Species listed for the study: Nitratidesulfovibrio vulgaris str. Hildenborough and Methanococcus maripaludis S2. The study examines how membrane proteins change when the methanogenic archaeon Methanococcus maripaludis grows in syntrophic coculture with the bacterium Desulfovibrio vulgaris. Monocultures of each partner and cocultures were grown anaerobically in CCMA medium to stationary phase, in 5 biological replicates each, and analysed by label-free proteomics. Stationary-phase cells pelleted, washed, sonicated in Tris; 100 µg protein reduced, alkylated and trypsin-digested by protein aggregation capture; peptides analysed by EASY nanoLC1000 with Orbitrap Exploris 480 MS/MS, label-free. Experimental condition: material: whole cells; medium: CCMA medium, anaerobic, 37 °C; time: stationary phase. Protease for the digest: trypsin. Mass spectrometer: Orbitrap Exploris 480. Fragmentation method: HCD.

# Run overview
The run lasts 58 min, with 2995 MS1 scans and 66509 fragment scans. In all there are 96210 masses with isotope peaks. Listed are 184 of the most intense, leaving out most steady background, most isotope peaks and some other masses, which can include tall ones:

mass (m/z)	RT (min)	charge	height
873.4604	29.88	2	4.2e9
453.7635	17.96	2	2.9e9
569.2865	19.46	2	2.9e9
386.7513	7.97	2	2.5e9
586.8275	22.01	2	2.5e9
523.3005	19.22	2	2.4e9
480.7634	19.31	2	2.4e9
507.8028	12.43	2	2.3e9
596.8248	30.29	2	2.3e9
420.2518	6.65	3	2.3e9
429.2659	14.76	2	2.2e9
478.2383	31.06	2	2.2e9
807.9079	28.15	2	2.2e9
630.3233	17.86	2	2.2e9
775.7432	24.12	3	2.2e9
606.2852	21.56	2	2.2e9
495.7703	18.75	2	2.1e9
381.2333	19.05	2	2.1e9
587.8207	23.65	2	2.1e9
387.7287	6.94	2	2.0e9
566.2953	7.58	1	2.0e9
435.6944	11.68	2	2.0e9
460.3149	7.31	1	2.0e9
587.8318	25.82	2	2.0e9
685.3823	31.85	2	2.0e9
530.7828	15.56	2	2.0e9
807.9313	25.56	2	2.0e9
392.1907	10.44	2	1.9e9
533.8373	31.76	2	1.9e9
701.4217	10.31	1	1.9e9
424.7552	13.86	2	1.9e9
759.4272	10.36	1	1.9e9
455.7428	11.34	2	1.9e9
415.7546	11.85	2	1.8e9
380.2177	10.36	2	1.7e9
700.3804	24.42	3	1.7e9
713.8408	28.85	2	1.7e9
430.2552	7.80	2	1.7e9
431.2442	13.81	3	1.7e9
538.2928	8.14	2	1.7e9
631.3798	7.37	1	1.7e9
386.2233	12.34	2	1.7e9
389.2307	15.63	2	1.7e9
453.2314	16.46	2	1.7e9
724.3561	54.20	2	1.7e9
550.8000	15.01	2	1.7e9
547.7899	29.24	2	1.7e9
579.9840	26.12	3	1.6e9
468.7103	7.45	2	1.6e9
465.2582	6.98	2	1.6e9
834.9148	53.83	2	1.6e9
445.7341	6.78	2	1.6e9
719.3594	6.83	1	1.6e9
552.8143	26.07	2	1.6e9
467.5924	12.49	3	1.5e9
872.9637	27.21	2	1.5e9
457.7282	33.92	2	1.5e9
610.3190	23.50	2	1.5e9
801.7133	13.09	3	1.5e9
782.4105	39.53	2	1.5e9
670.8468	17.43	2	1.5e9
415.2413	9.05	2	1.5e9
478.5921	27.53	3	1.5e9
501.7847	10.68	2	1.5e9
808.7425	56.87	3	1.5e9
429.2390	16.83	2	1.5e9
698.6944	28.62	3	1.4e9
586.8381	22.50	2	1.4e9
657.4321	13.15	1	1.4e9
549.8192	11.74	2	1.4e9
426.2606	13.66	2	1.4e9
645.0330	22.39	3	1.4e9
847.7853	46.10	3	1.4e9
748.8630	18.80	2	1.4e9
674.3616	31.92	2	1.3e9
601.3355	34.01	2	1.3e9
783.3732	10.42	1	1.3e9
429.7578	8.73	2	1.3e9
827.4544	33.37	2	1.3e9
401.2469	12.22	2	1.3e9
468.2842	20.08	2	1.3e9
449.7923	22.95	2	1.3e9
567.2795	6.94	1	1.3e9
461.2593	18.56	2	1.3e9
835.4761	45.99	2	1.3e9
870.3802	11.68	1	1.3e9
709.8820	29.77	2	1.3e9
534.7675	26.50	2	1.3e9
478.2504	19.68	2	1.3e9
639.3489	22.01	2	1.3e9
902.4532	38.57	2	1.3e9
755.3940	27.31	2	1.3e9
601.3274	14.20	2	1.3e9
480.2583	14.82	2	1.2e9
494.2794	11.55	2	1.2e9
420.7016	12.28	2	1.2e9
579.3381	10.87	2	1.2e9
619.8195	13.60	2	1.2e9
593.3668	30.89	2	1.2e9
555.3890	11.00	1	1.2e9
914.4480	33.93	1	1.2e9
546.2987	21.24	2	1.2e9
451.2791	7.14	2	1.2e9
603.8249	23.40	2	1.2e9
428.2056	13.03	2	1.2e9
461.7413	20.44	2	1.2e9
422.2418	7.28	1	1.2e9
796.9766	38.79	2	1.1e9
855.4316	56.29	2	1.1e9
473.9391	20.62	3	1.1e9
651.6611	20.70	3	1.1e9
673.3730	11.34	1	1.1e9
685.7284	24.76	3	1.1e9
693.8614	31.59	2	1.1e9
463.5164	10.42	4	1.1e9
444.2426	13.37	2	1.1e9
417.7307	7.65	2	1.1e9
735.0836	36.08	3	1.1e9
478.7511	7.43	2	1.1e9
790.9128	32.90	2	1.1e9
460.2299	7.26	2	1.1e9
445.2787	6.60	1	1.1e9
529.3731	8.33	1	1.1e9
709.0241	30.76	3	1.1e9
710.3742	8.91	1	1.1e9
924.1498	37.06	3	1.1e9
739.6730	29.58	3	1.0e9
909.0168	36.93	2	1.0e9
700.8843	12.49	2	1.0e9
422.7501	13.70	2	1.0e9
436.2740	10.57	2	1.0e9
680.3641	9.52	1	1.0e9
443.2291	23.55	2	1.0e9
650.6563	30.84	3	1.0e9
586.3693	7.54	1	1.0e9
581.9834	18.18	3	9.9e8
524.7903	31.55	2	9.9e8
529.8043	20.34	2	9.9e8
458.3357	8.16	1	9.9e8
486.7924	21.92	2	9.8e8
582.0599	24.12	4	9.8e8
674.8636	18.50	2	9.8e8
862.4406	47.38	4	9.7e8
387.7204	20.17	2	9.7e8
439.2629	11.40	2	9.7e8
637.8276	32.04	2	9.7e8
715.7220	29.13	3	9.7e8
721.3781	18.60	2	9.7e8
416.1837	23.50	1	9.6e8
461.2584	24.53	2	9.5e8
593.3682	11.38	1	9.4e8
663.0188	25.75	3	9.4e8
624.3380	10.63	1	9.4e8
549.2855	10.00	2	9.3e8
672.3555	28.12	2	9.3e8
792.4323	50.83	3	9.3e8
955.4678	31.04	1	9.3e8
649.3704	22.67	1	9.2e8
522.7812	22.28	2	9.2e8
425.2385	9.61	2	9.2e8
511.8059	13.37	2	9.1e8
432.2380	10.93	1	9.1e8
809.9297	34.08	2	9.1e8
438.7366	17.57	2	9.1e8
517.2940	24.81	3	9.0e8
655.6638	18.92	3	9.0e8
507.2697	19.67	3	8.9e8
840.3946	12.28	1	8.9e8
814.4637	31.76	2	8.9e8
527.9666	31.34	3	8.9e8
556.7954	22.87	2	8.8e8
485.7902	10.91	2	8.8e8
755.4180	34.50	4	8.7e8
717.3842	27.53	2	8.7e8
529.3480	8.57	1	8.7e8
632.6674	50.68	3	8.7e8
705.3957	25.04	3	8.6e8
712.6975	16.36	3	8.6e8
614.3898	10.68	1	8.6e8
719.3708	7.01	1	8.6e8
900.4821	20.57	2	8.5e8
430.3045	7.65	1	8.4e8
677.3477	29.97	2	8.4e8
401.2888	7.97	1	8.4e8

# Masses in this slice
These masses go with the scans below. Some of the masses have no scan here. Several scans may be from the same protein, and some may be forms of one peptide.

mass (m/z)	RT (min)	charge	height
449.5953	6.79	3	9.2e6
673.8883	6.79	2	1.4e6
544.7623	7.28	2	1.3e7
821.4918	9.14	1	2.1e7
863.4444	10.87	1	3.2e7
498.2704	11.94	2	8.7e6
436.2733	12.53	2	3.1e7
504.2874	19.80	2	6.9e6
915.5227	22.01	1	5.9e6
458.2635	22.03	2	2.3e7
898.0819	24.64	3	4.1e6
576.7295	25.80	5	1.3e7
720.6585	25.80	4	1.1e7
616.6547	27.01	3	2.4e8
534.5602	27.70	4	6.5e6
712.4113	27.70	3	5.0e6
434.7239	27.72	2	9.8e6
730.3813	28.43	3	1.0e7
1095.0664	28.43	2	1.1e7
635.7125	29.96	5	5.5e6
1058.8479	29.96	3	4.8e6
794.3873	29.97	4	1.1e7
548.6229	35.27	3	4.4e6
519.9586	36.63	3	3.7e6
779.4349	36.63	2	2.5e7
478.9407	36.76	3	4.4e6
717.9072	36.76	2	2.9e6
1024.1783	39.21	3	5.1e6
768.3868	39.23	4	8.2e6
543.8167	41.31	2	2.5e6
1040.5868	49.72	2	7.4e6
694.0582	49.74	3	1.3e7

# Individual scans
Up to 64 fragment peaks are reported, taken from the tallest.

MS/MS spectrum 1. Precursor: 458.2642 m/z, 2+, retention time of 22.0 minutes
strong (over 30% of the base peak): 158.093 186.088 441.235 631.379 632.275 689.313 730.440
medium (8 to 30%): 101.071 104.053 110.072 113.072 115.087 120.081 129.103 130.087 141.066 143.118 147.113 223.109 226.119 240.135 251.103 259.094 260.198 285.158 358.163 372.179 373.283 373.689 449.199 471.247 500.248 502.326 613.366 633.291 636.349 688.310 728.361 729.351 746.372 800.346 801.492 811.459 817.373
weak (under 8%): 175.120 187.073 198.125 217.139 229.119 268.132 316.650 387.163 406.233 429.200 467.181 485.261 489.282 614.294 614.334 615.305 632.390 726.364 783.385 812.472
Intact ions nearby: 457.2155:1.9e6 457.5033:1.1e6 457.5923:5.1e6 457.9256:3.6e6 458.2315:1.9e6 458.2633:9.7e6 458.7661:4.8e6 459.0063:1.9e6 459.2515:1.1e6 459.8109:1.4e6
Explained peaks:
mz,ion
129.103,y1-18
130.087,y1-17
147.113,y1
158.093,a2
186.088,b2
229.119,internal VE
259.094,internal EE
260.198,y2
268.132,b3-17
285.158,b3
358.163,internal VEE
372.179,internal EEI
373.283,y3
429.200,internal AVEE
471.247,internal VEEI
485.261,internal EEII
502.326,y4
730.440,y6
Leading candidate: NAVEEIIK (0.99)
From: Threonine--tRNA ligase (thrS, Q6M057, Methanococcus maripaludis)

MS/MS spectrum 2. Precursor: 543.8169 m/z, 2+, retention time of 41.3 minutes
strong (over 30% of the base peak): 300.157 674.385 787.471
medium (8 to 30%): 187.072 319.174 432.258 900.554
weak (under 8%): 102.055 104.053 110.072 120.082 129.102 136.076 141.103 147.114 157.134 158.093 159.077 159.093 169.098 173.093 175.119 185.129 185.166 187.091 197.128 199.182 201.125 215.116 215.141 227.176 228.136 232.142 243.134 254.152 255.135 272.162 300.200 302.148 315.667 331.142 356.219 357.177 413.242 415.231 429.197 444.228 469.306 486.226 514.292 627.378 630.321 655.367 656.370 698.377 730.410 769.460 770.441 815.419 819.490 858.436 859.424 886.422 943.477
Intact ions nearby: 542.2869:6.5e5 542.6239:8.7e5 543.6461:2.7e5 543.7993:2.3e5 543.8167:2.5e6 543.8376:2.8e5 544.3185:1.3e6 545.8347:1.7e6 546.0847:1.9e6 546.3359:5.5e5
Explained peaks:
mz,ion
102.055,imm. E
157.134,internal AI-28
158.093,y1-17
159.077,a2
175.119,y1
185.129,internal AI
187.072,b2
199.182,internal IL-28
201.125,internal LS
215.116,y2-17
215.141,internal LE-28
227.176,internal IL
232.142,y2
243.134,internal LE
272.162,a3
300.157,b3
302.148,y3-17
319.174,y3
356.219,internal ILE
413.242,b4
415.231,y4-17
432.258,y4
469.306,internal ILEI
627.378,a6
655.367,b6
656.370,y6-18
674.385,y6
769.460,y7-18
770.441,y7-17
787.471,y7
900.554,y8
Leading candidate: DAILEILSGR (0.99)
From: Threonine--tRNA ligase (thrS, Q6M057, Methanococcus maripaludis)

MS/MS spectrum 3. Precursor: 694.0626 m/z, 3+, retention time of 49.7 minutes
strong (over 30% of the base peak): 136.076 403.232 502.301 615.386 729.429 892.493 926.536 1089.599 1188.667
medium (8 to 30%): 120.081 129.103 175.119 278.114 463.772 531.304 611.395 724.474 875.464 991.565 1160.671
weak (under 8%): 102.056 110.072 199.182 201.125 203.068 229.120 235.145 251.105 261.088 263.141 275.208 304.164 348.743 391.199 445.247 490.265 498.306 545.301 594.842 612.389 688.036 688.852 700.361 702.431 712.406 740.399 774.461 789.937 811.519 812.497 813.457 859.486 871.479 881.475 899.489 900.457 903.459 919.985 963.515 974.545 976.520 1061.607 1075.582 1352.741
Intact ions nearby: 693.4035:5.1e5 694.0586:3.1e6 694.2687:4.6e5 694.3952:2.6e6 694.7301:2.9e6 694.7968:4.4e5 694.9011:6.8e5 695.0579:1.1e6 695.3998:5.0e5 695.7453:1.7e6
Explained peaks:
mz,ion
102.056,imm. E
136.076,imm. Y
175.119,y1
199.182,a2
201.125,internal LS
203.068,internal SD
229.120,internal DL
235.145,internal YV-28
263.141,internal YV
278.114,internal YN
304.164,y2
391.199,internal YNL
403.232,y3
463.772,b8^2
490.265,internal VYNL
498.306,b4
502.301,y4
545.301,b9^2
594.842,b10^2
611.395,b5
615.386,y5
712.406,y6-17
724.474,b6
729.429,y6
789.937,b13^2
875.464,y7-17
892.493,y7
926.536,b8
974.545,y8-17
991.565,y8
1061.607,a9
1089.599,b9
1160.671,a10
1188.667,b10
Leading candidate: LIRDLLSDYVYNLVVER (0.90)
From: Threonine--tRNA ligase (thrS, Q6M057, Methanococcus maripaludis)

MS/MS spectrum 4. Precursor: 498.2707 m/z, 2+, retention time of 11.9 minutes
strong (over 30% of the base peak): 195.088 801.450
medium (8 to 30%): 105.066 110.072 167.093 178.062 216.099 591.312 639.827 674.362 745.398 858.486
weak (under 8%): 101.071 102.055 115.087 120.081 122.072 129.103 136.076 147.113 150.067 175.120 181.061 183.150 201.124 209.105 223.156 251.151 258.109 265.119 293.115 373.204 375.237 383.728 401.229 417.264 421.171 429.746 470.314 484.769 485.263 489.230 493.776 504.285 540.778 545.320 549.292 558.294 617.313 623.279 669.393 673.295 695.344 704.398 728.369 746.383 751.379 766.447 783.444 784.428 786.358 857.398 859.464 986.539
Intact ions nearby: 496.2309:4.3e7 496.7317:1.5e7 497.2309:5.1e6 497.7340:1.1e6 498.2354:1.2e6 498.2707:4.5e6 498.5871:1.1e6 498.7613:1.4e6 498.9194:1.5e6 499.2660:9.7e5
Explained peaks:
mz,ion
102.055,imm. E
110.072,imm. H
167.093,a2
175.120,y1
195.088,b2
201.124,internal LS
375.237,y3
401.229,y7^2
504.285,y4
591.312,y5
704.398,y6
783.444,y7-18
784.428,y7-17
801.450,y7
Leading candidate: GHPLSELSR (0.99)
From: Threonine--tRNA ligase (thrS, Q6M057, Methanococcus maripaludis)
Likely interfering peptide: SQYEQLAEQNRK [z=3] - y1 147.113, b2 216.099, y4 545.320, y5 674.362, y6 745.398, y7 858.486, y8 986.539

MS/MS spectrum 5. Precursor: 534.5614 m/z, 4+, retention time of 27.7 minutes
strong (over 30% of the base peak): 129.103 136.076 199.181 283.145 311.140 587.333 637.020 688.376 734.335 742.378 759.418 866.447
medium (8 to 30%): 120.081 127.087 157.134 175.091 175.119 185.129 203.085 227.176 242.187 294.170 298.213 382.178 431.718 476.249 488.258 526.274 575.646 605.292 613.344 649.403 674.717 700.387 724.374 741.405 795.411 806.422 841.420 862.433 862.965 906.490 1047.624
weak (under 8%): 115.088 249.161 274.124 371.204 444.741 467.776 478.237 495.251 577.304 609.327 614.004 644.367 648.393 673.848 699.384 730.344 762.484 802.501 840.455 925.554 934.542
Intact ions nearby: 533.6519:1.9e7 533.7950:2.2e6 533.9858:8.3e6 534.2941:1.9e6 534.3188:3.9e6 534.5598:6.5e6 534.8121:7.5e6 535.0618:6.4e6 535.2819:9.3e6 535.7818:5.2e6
Explained peaks:
mz,ion
175.119,y1
199.181,a2
227.176,b2
298.213,b3
431.718,y7^2
476.249,y4
488.258,y8^2
495.251,y12^3
575.646,y14^3
605.292,y5
609.327,y10^2
613.344,y15^3
637.020,y16^3
673.848,y11^2
674.717,y17^3
734.335,y6
742.378,y12^2
806.422,y13^2
862.433,y7
862.965,y14^2
Leading candidate: LLALLKHELEIKEEATER (0.99)
From: Threonine--tRNA ligase (thrS, Q6M057, Methanococcus maripaludis)
Likely interfering peptide: AMAAFVMAEK [z=2] - b2 203.085, b3 274.124, y4 478.237, y5 577.304, y6 724.374, y7 795.411, y8 866.447

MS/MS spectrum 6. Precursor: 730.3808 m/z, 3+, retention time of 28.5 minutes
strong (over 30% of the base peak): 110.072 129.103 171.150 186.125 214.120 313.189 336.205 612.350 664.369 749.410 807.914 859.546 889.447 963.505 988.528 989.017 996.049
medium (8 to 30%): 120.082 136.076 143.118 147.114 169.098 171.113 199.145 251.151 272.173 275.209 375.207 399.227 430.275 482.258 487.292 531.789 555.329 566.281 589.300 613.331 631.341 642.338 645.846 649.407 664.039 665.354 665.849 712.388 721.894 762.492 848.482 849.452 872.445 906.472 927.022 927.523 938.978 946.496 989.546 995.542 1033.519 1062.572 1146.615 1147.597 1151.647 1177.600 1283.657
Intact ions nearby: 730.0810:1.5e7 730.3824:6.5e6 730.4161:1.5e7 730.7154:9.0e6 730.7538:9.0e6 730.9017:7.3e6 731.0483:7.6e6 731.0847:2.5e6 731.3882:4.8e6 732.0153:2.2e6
Explained peaks:
mz,ion
110.072,imm. H
129.103,y1-18
136.076,imm. Y
147.114,y1
186.125,a2
214.120,b2
313.189,b3
487.292,y5
613.331,y7-18
631.341,y7
642.338,y13^2
665.849,b12^2
807.914,y16^2
889.447,y17^2
906.472,b8
938.978,y18^2
946.496,y10
988.528,y19^2
1033.519,y11
1146.615,y12
1283.657,y13
Leading candidate: NVVVYPYAHLSSDLGSPATAK (0.99)
From: Threonine--tRNA ligase (thrS, Q6M057, Methanococcus maripaludis)
Likely interfering peptide: VVHLDKPFTYEPLGFGIKK [z=3] - b2 199.145, y2 275.209, b3 336.205, y6 649.407, y7 762.492, y8 859.546, y10 1151.647

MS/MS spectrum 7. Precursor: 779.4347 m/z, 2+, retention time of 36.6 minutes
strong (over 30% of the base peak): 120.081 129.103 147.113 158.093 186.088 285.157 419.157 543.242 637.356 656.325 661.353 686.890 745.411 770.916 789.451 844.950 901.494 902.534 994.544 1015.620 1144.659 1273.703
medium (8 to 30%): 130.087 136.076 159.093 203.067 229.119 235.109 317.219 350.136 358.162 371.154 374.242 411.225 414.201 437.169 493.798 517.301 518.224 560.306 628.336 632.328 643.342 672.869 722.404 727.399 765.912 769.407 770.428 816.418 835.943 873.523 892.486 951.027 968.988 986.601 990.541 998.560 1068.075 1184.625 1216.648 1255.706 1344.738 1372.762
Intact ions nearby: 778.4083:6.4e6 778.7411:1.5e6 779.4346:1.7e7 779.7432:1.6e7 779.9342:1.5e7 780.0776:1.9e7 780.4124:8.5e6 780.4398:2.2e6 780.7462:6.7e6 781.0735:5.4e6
Relative to scan 1, this peptide measures about 642.34 Da heavier. Recurring here: that scan's b2, b3 and y1. Moved by the same mass: that scan's y2 to 902.534 (y8 here), y3 to 1015.620 (y9 here), y4 to 1144.659 (y10 here), y6 to 1372.762 (y12 here).
Explained peaks:
mz,ion
129.103,y1-18
130.087,y1-17
147.113,y1
158.093,a2
186.088,b2
229.119,internal VE
285.157,b3
358.162,internal VEE
374.242,y3
414.201,b4
543.242,b5
560.306,y5
628.336,a6
637.356,y11^2
643.342,y6-18
656.325,b6
661.353,y6
686.890,y12^2
722.404,y13^2
769.407,b7
770.428,precursor-18^2
770.916,precursor-17^2
789.451,y7
902.534,y8
998.560,b9
1015.620,y9
1144.659,y10
1184.625,b11
1255.706,y11-18
1273.703,y11
1372.762,y12
Leading candidate: NAVEEIIKTADNLK (0.99)
From: Threonine--tRNA ligase (thrS, Q6M057, Methanococcus maripaludis)
Likely interfering peptide: SDFSVIGTWKDDIKIDAEAVK [z=3] - b2 203.067, y3 317.219, b3 350.136, b4 437.169, y5 517.301, y6 632.328, y7 745.411, y11 1216.648, y12 1344.738

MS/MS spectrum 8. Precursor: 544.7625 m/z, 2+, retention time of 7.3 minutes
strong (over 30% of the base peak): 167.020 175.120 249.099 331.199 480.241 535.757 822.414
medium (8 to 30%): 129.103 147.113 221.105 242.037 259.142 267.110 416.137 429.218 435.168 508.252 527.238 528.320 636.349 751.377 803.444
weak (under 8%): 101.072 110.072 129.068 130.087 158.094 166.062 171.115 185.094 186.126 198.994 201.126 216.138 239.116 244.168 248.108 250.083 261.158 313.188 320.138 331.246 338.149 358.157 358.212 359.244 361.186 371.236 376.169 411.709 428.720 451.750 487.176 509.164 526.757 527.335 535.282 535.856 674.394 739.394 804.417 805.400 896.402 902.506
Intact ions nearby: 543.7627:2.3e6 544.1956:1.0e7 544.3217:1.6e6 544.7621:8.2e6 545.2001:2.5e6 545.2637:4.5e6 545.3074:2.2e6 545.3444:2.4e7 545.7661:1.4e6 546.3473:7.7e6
Explained peaks:
mz,ion
110.072,imm. H
158.094,y1-17
175.120,y1
239.116,a2
249.099,b2-18
267.110,b2
320.138,b3-18
338.149,b3
361.186,y3
411.709,y7^2
435.168,b4-18
480.241,y8^2
508.252,y4
535.757,precursor-18^2
636.349,y5
751.377,y6
822.414,y7
Leading candidate: EHADKFGER (0.99)
From: Threonine--tRNA ligase (thrS, Q6M057, Methanococcus maripaludis)

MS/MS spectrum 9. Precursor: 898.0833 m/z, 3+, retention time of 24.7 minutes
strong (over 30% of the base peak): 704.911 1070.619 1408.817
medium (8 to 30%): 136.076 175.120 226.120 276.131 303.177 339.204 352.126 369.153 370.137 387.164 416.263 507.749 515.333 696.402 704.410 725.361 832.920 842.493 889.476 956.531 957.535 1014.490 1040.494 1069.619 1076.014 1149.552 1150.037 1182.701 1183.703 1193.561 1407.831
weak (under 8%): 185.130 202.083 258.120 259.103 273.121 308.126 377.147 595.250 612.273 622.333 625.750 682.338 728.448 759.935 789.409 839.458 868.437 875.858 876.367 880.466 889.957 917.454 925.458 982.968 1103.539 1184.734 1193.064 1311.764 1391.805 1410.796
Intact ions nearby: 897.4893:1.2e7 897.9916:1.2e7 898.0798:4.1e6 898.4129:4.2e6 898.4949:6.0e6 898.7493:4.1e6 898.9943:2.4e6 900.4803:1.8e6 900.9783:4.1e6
Explained peaks:
mz,ion
175.120,y1
185.130,b2
507.749,y10^2
682.338,b7
725.361,y7-18
1014.490,y10
Leading candidate: ALLPGDDHASASPADEMPSSGEVEGPR (0.60); or SGYSFANDNASGTGPYSVAEREQGVK with an M+1 precursor (0.15)
The fragments do not clearly separate these candidates.
From: Chemotaxis protein CheA (cheA-1, Q72BP0, Nitratidesulfovibrio vulgaris), if the peptide is right
Likely interfering peptide: GGSGQPQILNNNVVIQR [z=2] - b3 202.083, b4 259.103, y2 303.177, b5 387.164, y3 416.263, y4 515.333, b7 612.273, y6 728.448, y7 842.493, y8 956.531, y9 1069.619, y10 1182.701

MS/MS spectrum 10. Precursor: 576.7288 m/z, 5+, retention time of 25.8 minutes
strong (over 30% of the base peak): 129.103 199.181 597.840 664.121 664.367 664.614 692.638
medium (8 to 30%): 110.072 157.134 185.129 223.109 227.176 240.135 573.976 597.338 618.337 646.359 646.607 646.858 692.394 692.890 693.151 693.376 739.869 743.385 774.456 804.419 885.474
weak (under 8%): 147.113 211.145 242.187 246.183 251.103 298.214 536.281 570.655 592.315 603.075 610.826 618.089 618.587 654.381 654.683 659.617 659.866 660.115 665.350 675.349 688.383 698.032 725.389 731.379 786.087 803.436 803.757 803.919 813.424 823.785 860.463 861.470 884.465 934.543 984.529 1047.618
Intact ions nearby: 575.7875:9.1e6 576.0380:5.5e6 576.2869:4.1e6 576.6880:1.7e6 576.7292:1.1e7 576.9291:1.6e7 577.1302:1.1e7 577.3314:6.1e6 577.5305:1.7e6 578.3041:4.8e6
Against scan 5, this peptide measures about 744.39 Da heavier. The peaks in common include that scan's b2 and b3. Shifted by that mass, divided by the ion's charge: that scan's y7^2 to 803.919 (y14^2 here), y8^2 to 860.463 (y15^2 here), y12^3 to 743.385 (y19^3 here), y14^3 to 823.785 (y21^3 here), y15^3 to 861.470 (y22^3 here).
Explained peaks:
mz,ion
110.072,imm. H
129.103,y1-18
147.113,y1
199.181,a2
227.176,b2
246.183,y2
298.214,b3
536.281,y14^3
573.976,y15^3
610.826,y11^2
654.683,y17^3
675.349,y12^2
688.383,y6-18
739.869,y13^2
743.385,y19^3
786.087,y20^3
803.919,y14^2
804.419,y14^2+i
823.785,y21^3
860.463,y15^2
861.470,y22^3
Leading candidate: LLALLKHELEIKEEATERGEPPHVK (0.99)
From: Threonine--tRNA ligase (thrS, Q6M057, Methanococcus maripaludis)

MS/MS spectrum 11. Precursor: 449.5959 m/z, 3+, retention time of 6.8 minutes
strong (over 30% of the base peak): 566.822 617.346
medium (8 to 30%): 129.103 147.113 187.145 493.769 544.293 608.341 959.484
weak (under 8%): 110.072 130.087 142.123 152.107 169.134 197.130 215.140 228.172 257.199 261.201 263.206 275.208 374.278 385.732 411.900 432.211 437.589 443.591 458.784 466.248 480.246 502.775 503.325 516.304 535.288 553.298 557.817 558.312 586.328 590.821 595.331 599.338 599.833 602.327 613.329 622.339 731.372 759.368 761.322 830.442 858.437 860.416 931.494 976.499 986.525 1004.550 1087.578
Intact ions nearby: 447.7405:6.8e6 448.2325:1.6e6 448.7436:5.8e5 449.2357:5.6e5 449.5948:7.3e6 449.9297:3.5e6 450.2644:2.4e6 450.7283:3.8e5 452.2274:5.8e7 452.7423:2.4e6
Explained peaks:
mz,ion
129.103,y1-18
130.087,y1-17
147.113,y1
187.145,a2
197.130,b2-18
215.140,b2
228.172,internal VK
257.199,y2-18
275.208,y2
374.278,y3
411.900,y10^3
443.591,precursor-18^3
458.784,y7^2
503.325,y4
516.304,y8^2
557.817,y9-18^2
558.312,y9-17^2
566.822,y9^2
608.341,y10-18^2
617.346,y10^2
Leading candidate: ITTDRKEEVKK (0.99)
From: Threonine--tRNA ligase (thrS, Q6M057, Methanococcus maripaludis)

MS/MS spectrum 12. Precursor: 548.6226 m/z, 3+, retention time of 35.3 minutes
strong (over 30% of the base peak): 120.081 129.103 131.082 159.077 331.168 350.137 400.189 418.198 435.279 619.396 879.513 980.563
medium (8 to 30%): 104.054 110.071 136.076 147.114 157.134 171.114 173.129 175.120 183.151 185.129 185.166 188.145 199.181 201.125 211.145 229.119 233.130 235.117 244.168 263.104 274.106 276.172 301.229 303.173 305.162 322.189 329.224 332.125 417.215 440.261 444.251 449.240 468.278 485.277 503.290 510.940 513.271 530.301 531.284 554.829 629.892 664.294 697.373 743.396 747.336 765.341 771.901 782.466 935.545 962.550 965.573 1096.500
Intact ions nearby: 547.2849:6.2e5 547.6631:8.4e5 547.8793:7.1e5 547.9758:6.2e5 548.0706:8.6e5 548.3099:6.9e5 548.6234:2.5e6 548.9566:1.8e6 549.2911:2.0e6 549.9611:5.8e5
Explained peaks:
mz,ion
120.081,imm. F
131.082,a2
136.076,imm. Y
157.134,internal AI-28
159.077,b2
175.120,y1
185.129,internal AI
263.104,internal DF
274.106,b3
276.172,internal FK
305.162,y2-17
322.189,y2
435.279,y3
440.261,y7^2
554.829,y9^2
619.396,y5
664.294,b6
743.396,y12^2
747.336,b7-18
765.341,b7
771.901,y13^2
782.466,y6
879.513,y7
962.550,y8-18
980.563,y8
1096.500,b10
Leading candidate: TGDDFKTPYAIIFR (0.99)
From: Threonine--tRNA ligase (thrS, Q6M057, Methanococcus maripaludis)

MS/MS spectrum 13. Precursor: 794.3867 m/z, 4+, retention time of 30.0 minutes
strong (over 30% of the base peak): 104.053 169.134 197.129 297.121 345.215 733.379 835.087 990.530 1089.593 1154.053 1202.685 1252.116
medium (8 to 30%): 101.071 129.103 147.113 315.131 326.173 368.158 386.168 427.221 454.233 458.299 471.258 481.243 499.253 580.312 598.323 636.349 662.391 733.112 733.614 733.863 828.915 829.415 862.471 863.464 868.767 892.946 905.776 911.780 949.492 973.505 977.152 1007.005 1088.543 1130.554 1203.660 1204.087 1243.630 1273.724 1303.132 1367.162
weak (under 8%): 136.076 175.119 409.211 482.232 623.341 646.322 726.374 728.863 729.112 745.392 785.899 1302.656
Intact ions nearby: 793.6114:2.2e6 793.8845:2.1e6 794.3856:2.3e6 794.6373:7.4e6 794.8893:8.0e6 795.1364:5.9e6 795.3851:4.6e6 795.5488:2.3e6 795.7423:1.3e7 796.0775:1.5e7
Explained peaks:
mz,ion
101.071,imm. Q
104.053,imm. M
136.076,imm. Y
175.119,y1
326.173,internal PVE
427.221,internal PVET
623.341,internal PVETPV
636.349,y5
733.112,y25^4
828.915,y14^2
829.415,y14^2+i
835.087,y21^3
868.767,y22^3
892.946,y15^2
911.780,y23^3
949.492,y16^2
977.152,y25^3
1007.005,y17^2
1088.543,y18^2
1154.053,y19^2
1252.116,y21^2
1302.656,y22^2
1367.162,y23^2
Leading candidate: GGMPVETPVMYDLQNNAIREHADKFGER (0.90)
From: Threonine--tRNA ligase (thrS, Q6M057, Methanococcus maripaludis)

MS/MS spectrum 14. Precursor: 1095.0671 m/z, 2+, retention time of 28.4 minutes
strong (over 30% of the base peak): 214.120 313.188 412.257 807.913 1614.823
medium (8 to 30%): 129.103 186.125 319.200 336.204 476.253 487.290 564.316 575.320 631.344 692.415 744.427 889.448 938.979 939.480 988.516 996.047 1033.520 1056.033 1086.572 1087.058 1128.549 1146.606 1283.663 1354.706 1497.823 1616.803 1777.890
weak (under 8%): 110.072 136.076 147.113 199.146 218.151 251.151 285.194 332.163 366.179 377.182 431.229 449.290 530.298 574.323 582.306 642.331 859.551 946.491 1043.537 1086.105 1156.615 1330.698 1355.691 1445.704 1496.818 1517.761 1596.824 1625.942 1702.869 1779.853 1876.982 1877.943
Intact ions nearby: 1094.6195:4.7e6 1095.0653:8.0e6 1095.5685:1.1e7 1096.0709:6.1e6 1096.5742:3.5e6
The same neutral mass as scan 6, in a different charge state and at about the same time. Shared peaks include scan 6's y11, y12, y13, y13^2, y16^2, y17^2, y18^2 and y19^2.
Explained peaks:
mz,ion
110.072,imm. H
129.103,y1-18
136.076,imm. Y
147.113,y1
186.125,a2
199.146,internal VV
214.120,b2
218.151,y2
251.151,internal HL
285.194,a3
313.188,b3
319.200,y3
332.163,internal PYA
412.257,b4
487.290,y5
574.323,y6
575.320,b5
582.306,internal PYAHL
631.344,y7
642.331,y13^2
744.427,y8
807.913,y16^2
889.448,y17^2
938.979,y18^2
939.480,y18^2+i
946.491,y10
988.516,y19^2
1033.520,y11
1043.537,b9
1146.606,y12
1156.615,b10
1283.663,y13
1330.698,b12
1354.706,y14
1445.704,b13
1517.761,y15
1596.824,y16-18
1614.823,y16
1702.869,b16
1777.890,y17
Leading candidate: NVVVYPYAHLSSDLGSPATAK (0.99)
From: Threonine--tRNA ligase (thrS, Q6M057, Methanococcus maripaludis)

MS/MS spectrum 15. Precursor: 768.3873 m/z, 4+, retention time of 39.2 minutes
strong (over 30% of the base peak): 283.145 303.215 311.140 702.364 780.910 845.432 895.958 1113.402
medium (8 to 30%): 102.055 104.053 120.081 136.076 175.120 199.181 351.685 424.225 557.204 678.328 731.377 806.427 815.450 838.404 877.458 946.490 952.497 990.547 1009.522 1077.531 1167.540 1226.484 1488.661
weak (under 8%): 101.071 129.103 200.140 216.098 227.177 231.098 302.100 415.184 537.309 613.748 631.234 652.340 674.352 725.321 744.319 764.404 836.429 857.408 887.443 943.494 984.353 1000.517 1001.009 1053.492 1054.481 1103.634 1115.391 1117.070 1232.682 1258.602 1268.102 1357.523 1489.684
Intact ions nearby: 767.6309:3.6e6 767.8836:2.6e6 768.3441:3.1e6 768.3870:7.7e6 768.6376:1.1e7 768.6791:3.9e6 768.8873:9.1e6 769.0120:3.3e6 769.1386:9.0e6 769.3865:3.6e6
Explained peaks:
mz,ion
101.071,imm. Q
102.055,imm. E
104.053,imm. M
120.081,imm. F
136.076,imm. Y
175.120,y1
199.181,internal II-28
200.140,internal AK
216.098,internal SQ
227.177,internal II
231.098,internal TE
283.145,a2
302.100,internal DGE
303.215,y2
311.140,b2
415.184,internal IDGE
424.225,b3
537.309,b4
652.340,b5
674.352,y11^2
678.328,y5
731.377,y12^2
780.910,y13^2
806.427,y6
836.429,y14-18^2
838.404,b7
845.432,y14^2
877.458,y7
887.443,y15-17^2
895.958,y15^2
943.494,y16-18^2
952.497,y16^2
990.547,y8
1000.517,y17-18^2
1001.009,y17-17^2
1009.522,y17^2
1053.492,b9
1103.634,y9
1117.070,y19^2
1167.540,b10
1232.682,y10
1258.602,y22-18^2
Leading candidate: FYIIDGESQNLTEVNDEIIAKMEDKR (0.99)
From: Threonine--tRNA ligase (thrS, Q6M057, Methanococcus maripaludis)

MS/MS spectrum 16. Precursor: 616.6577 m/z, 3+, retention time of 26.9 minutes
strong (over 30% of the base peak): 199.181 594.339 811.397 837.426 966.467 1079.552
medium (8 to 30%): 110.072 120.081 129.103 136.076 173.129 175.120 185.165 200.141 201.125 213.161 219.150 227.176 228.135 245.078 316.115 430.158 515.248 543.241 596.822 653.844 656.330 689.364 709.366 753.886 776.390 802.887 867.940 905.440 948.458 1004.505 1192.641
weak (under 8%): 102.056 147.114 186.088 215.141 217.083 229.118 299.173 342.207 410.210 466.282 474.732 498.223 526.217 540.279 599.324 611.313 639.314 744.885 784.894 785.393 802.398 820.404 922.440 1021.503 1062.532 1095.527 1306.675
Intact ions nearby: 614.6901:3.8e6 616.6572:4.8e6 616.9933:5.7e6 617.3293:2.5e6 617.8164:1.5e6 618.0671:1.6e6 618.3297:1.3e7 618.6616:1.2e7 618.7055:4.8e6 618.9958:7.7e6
Explained peaks:
mz,ion
102.056,imm. E
136.076,imm. Y
175.120,y1
186.088,internal AN
199.181,a2
200.141,internal NL-28
201.125,internal ID-28
217.083,internal DE-28
227.176,b2
228.135,internal NL
229.118,internal ID
245.078,internal DE
299.173,internal ANL
316.115,internal DEA
342.207,b3
410.210,y7-18^2
430.158,internal DEAN
466.282,y3
474.732,y8-18^2
540.279,y9^2
594.339,y5
596.822,y10^2
653.844,y11^2
656.330,b6
689.364,y12^2
709.366,y6
744.885,y13-18^2
753.886,y13^2
802.398,y14-18^2
802.887,y14-17^2
811.397,y14^2
820.404,y7-17
837.426,y7
867.940,y15^2
948.458,y8-18
966.467,y8
1062.532,y9-17
1079.552,y9
1192.641,y10
1306.675,y11
Leading candidate: LIDEANLLEQDGAYKR (0.99)
From: Chemotaxis protein CheA (cheA-1, Q72BP0, Nitratidesulfovibrio vulgaris)

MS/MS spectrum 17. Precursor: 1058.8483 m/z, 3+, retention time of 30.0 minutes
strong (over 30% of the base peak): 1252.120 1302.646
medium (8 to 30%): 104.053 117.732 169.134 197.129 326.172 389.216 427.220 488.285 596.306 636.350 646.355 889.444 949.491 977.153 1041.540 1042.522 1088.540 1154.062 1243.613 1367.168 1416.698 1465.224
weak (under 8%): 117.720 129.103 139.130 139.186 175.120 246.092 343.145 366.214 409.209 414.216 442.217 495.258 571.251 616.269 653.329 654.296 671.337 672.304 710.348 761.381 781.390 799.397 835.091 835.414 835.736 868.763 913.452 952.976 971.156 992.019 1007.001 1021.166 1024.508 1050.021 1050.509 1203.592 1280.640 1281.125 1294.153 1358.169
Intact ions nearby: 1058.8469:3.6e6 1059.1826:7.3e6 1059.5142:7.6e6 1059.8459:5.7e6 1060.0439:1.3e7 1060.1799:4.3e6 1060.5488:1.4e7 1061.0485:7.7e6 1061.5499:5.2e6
Same neutral mass as scan 13, in a different charge state and at about the same time. Shared peaks include that scan's y16^2, y17^2, y18^2, y19^2, y21^2, y22^2, y23^2 and y25^3.
Explained peaks:
mz,ion
104.053,imm. M
169.134,internal PV-28
175.120,y1
197.129,internal PV
246.092,b3
326.172,internal PVE
343.145,b4
427.220,internal PVET
442.217,b5
571.251,b6
636.350,y5
654.296,b7-18
672.304,b7
949.491,y16^2
977.153,y25^3
1007.001,y17^2
1088.540,y18^2
1154.062,y19^2
1203.592,y20^2
1243.613,y21-17^2
1252.120,y21^2
1302.646,y22^2
1358.169,y23-18^2
1367.168,y23^2
1416.698,y24^2
1465.224,y25^2
Leading candidate: GGMPVETPVMYDLQNNAIREHADKFGER (0.90)
From: Threonine--tRNA ligase (thrS, Q6M057, Methanococcus maripaludis)

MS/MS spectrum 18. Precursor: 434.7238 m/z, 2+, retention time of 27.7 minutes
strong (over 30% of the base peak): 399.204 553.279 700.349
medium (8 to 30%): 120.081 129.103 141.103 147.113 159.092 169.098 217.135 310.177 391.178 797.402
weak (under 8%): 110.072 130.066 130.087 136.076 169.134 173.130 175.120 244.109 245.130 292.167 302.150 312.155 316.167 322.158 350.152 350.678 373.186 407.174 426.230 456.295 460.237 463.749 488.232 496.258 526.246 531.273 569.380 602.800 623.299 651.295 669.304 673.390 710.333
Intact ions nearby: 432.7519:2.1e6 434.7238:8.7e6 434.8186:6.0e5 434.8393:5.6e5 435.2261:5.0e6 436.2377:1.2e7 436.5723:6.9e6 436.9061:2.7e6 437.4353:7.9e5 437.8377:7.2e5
Explained peaks:
mz,ion
120.081,imm. F
129.103,y1-18
130.087,y1-17
136.076,imm. Y
141.103,a2
147.113,y1
159.092,imm. W
169.098,b2
217.135,internal PF-28
244.109,internal GW
245.130,internal PF
292.167,y2-18
302.150,internal PFG
310.177,y2
316.167,b3
322.158,internal WY-28
350.152,internal WY
350.678,y5^2
373.186,b4
391.178,internal FGW
399.204,y6^2
407.174,internal GWY
488.232,internal PFGW
496.258,y3
553.279,y4
651.295,internal PFGWY
700.349,y5
797.402,y6
Leading candidate: APFGWYK (0.99)
From: Threonine--tRNA ligase (thrS, Q6M057, Methanococcus maripaludis)

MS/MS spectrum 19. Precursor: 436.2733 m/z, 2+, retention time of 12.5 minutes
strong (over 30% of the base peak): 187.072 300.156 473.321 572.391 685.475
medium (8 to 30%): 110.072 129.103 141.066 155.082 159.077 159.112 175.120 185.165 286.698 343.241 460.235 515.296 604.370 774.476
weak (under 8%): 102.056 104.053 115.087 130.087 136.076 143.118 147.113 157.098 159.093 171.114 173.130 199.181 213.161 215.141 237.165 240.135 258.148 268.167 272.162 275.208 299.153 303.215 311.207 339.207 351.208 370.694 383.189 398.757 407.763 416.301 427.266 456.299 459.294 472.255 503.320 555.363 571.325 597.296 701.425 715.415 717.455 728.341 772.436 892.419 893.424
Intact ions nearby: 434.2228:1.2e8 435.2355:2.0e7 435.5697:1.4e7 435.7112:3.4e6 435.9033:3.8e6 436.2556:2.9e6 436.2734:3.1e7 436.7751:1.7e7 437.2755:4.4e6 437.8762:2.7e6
Explained peaks:
mz,ion
102.056,imm. E
143.118,internal GL-28
159.077,a2
171.114,internal GL
175.120,y1
185.165,internal LV-28
187.072,b2
213.161,internal LV
237.165,y4^2
272.162,a3
286.698,y5^2
300.156,b3
303.215,y2
343.241,y6^2
398.757,y7-18^2
407.763,y7^2
416.301,y3
427.266,precursor-18^2
456.299,y4-17
473.321,y4
555.363,y5-17
572.391,y5
685.475,y6
Leading candidate: GELVGLKR (0.99)
From: Threonine--tRNA ligase (thrS, Q6M057, Methanococcus maripaludis)
Likely interfering peptide: VGTVPGVSR [z=2] - b2 157.098, b3 258.148, y5 515.296, y7 715.415, y8 772.436

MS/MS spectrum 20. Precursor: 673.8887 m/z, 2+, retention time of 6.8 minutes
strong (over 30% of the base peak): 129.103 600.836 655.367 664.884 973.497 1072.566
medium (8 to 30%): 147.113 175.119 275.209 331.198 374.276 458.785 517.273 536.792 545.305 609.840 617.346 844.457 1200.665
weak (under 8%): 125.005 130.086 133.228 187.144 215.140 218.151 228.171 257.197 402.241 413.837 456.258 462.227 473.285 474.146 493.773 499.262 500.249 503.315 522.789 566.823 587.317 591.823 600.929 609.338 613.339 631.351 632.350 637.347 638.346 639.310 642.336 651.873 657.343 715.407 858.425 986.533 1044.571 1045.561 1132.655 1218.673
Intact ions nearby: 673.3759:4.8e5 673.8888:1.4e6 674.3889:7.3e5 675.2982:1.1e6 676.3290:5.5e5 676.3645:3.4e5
The same neutral mass as scan 11, in a different charge state and at about the same time. Shared peaks include scan 11's b2, y1, y2, y3, y4, y7^2, y9^2 and y10^2.
Explained peaks:
mz,ion
129.103,y1-18
130.086,y1-17
147.113,y1
187.144,a2
215.140,b2
228.171,internal VK
257.197,y2-18
275.209,y2
374.276,y3
458.785,y7^2
503.315,y4
536.792,b9^2
566.823,y9^2
587.317,b5
591.823,b10-18^2
600.836,b10^2
617.346,y10^2
664.884,precursor-18^2
715.407,b6
844.457,b7
973.497,b8
1044.571,a9
1072.566,b9
1200.665,b10
Leading candidate: ITTDRKEEVKK (0.99)
From: Threonine--tRNA ligase (thrS, Q6M057, Methanococcus maripaludis)

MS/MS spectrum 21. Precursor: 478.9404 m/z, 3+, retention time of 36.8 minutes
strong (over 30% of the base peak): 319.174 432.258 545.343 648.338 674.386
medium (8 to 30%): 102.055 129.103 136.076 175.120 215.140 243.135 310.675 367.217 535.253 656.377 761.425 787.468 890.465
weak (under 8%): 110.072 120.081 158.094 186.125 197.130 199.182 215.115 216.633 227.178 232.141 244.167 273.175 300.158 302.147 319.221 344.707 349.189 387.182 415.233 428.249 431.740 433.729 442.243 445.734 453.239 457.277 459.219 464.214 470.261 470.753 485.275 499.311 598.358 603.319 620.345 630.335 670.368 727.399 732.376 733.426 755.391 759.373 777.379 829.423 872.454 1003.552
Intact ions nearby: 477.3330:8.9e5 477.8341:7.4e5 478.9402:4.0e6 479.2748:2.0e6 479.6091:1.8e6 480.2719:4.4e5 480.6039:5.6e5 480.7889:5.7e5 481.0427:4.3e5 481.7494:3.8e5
Compared with scan 2, this peptide measures about 348.18 Da heavier. Recurring here: scan 2's y1, y2, y3, y4, y6 and y7. Moved by the same mass: scan 2's b2 to 535.253 (b5 here), b3 to 648.338 (b6 here), b4 to 761.425 (b7 here), b6 to 1003.552 (b9 here).
Explained peaks:
mz,ion
102.055,imm. E
136.076,imm. Y
158.094,y1-17
175.120,y1
186.125,internal GK
199.182,internal IL-28
215.115,y2-17
215.140,internal LE-28
216.633,y4^2
227.178,internal IL
232.141,y2
243.135,internal LE
273.175,y5^2
300.158,internal DAI
302.147,y3-17
319.174,y3
349.189,b3
415.233,y4-17
428.249,internal KDAI
432.258,y4
445.734,b8^2
464.214,b4
535.253,b5
545.343,y5
620.345,a6
648.338,b6
656.377,y6-18
674.386,y6
733.426,a7
761.425,b7
787.468,y7
872.454,b8-18
890.465,b8
1003.552,b9
Leading candidate: YGKDAILEILSGR (0.99)
From: Threonine--tRNA ligase (thrS, Q6M057, Methanococcus maripaludis)

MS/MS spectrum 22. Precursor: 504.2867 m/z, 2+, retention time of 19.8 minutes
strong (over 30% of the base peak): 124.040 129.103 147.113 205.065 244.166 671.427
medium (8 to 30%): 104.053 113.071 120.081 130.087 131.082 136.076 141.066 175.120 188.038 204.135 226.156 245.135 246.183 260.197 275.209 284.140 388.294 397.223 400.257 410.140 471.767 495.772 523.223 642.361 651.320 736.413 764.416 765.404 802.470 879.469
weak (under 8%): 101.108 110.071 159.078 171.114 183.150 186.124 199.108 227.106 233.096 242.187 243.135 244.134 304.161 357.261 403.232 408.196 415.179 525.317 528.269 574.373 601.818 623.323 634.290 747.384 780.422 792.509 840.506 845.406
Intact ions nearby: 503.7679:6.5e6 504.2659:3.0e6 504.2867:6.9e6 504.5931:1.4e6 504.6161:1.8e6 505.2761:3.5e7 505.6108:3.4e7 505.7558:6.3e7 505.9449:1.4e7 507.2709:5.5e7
Explained peaks:
mz,ion
101.108,a1
104.053,imm. M
129.103,y1-18
130.087,y1-17
136.076,imm. Y
147.113,y1
226.156,y2-18
227.106,b2-17
244.166,y2
408.196,internal MYL
410.140,internal DMY
495.772,precursor-17^2
523.223,internal DMYL
623.323,a5
634.290,b5-17
651.320,b5
747.384,b6-17
879.469,y7
Leading candidate: KDMYLLPK (0.98)
From: Threonine--tRNA ligase (thrS, Q6M057, Methanococcus maripaludis)
Likely interfering peptide: GM(ox)MPWLKK [z=2] - b2 205.065, y2 275.209, y3 388.294, y4 574.373, y5 671.427, y6 802.470

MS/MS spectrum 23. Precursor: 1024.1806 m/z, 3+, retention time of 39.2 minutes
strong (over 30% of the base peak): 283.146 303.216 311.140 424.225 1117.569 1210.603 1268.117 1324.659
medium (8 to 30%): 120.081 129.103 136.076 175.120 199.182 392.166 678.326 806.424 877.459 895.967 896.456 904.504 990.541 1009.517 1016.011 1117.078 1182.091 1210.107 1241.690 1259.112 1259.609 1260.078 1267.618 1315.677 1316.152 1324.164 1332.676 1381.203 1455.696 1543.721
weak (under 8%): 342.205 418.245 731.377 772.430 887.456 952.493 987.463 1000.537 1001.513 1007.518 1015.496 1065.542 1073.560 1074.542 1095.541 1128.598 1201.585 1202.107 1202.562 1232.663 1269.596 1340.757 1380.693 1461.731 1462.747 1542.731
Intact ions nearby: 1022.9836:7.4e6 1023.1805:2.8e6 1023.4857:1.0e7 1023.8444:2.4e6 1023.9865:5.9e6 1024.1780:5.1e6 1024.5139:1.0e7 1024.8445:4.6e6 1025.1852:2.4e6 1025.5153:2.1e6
The same neutral mass as scan 15, in a different charge state and at about the same time. Recurring here: that scan's y7, y8, y10, y12^2, y15^2, y16^2, y17^2 and y19^2.
Explained peaks:
mz,ion
120.081,imm. F
136.076,imm. Y
175.120,y1
283.146,a2
303.216,y2
311.140,b2
342.205,internal IID
418.245,y3
424.225,b3
678.326,y5
731.377,y12^2
806.424,y6
877.459,y7
887.456,y15-17^2
895.967,y15^2
952.493,y16^2
990.541,y8
1009.517,y17^2
1073.560,y18^2
1117.078,y19^2
1201.585,y21-17^2
1210.107,y21^2
1232.663,y10
1259.112,y22-17^2
1259.609,y22-17^2+i
1267.618,y22^2
1324.164,y23^2
1380.693,y24^2
1461.731,y12
Leading candidate: FYIIDGESQNLTEVNDEIIAKMEDKR (0.99)
From: Threonine--tRNA ligase (thrS, Q6M057, Methanococcus maripaludis)

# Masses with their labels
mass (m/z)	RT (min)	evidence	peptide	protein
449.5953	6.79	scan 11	ITTDRKEEVKK	thrS
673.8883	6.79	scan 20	ITTDRKEEVKK	thrS
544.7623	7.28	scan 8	EHADKFGER	thrS
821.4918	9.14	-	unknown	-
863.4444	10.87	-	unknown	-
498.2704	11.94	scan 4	GHPLSELSR	thrS
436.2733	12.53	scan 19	GELVGLKR	thrS
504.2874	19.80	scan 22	KDMYLLPK	thrS
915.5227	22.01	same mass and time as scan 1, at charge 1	NAVEEIIK	thrS
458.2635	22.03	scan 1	NAVEEIIK	thrS
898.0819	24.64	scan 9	ALLPGDDHASASPADEMPSSGEVEGPR (uncertain)	cheA-1, if the peptide is right
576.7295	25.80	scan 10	LLALLKHELEIKEEATERGEPPHVK	thrS
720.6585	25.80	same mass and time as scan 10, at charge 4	LLALLKHELEIKEEATERGEPPHVK	thrS
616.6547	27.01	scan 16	LIDEANLLEQDGAYKR	cheA-1
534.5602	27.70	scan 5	LLALLKHELEIKEEATER	thrS
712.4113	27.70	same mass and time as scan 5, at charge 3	LLALLKHELEIKEEATER	thrS
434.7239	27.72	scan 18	APFGWYK	thrS
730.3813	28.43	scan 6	NVVVYPYAHLSSDLGSPATAK	thrS
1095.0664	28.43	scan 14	NVVVYPYAHLSSDLGSPATAK	thrS
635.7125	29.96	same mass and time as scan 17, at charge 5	GGMPVETPVMYDLQNNAIREHADKFGER	thrS
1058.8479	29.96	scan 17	GGMPVETPVMYDLQNNAIREHADKFGER	thrS
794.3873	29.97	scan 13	GGMPVETPVMYDLQNNAIREHADKFGER	thrS
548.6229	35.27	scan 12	TGDDFKTPYAIIFR	thrS
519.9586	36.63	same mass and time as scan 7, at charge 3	NAVEEIIKTADNLK	thrS
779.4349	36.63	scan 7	NAVEEIIKTADNLK	thrS
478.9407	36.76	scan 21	YGKDAILEILSGR	thrS
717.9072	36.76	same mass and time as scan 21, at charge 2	YGKDAILEILSGR	thrS
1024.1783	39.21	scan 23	FYIIDGESQNLTEVNDEIIAKMEDKR	thrS
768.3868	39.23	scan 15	FYIIDGESQNLTEVNDEIIAKMEDKR	thrS
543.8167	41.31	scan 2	DAILEILSGR	thrS
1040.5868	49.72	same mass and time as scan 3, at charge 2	LIRDLLSDYVYNLVVER	thrS
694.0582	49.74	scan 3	LIRDLLSDYVYNLVVER	thrS

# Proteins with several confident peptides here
- Scans 1, 2, 3, 4, 5, 6, 7, 8, 10, 11, 12, 13, 14, 15, 17, 18, 19, 20, 21, 22 and 23: 17 peptides of Threonine--tRNA ligase (thrS, Q6M057, Methanococcus maripaludis). These scans cover residues 56-69, 72-92, 111-117, 125-133, 135-145, 152-202, 229-273, 299-306, 326-333, 366-379 and 403-415 of its 622 residues.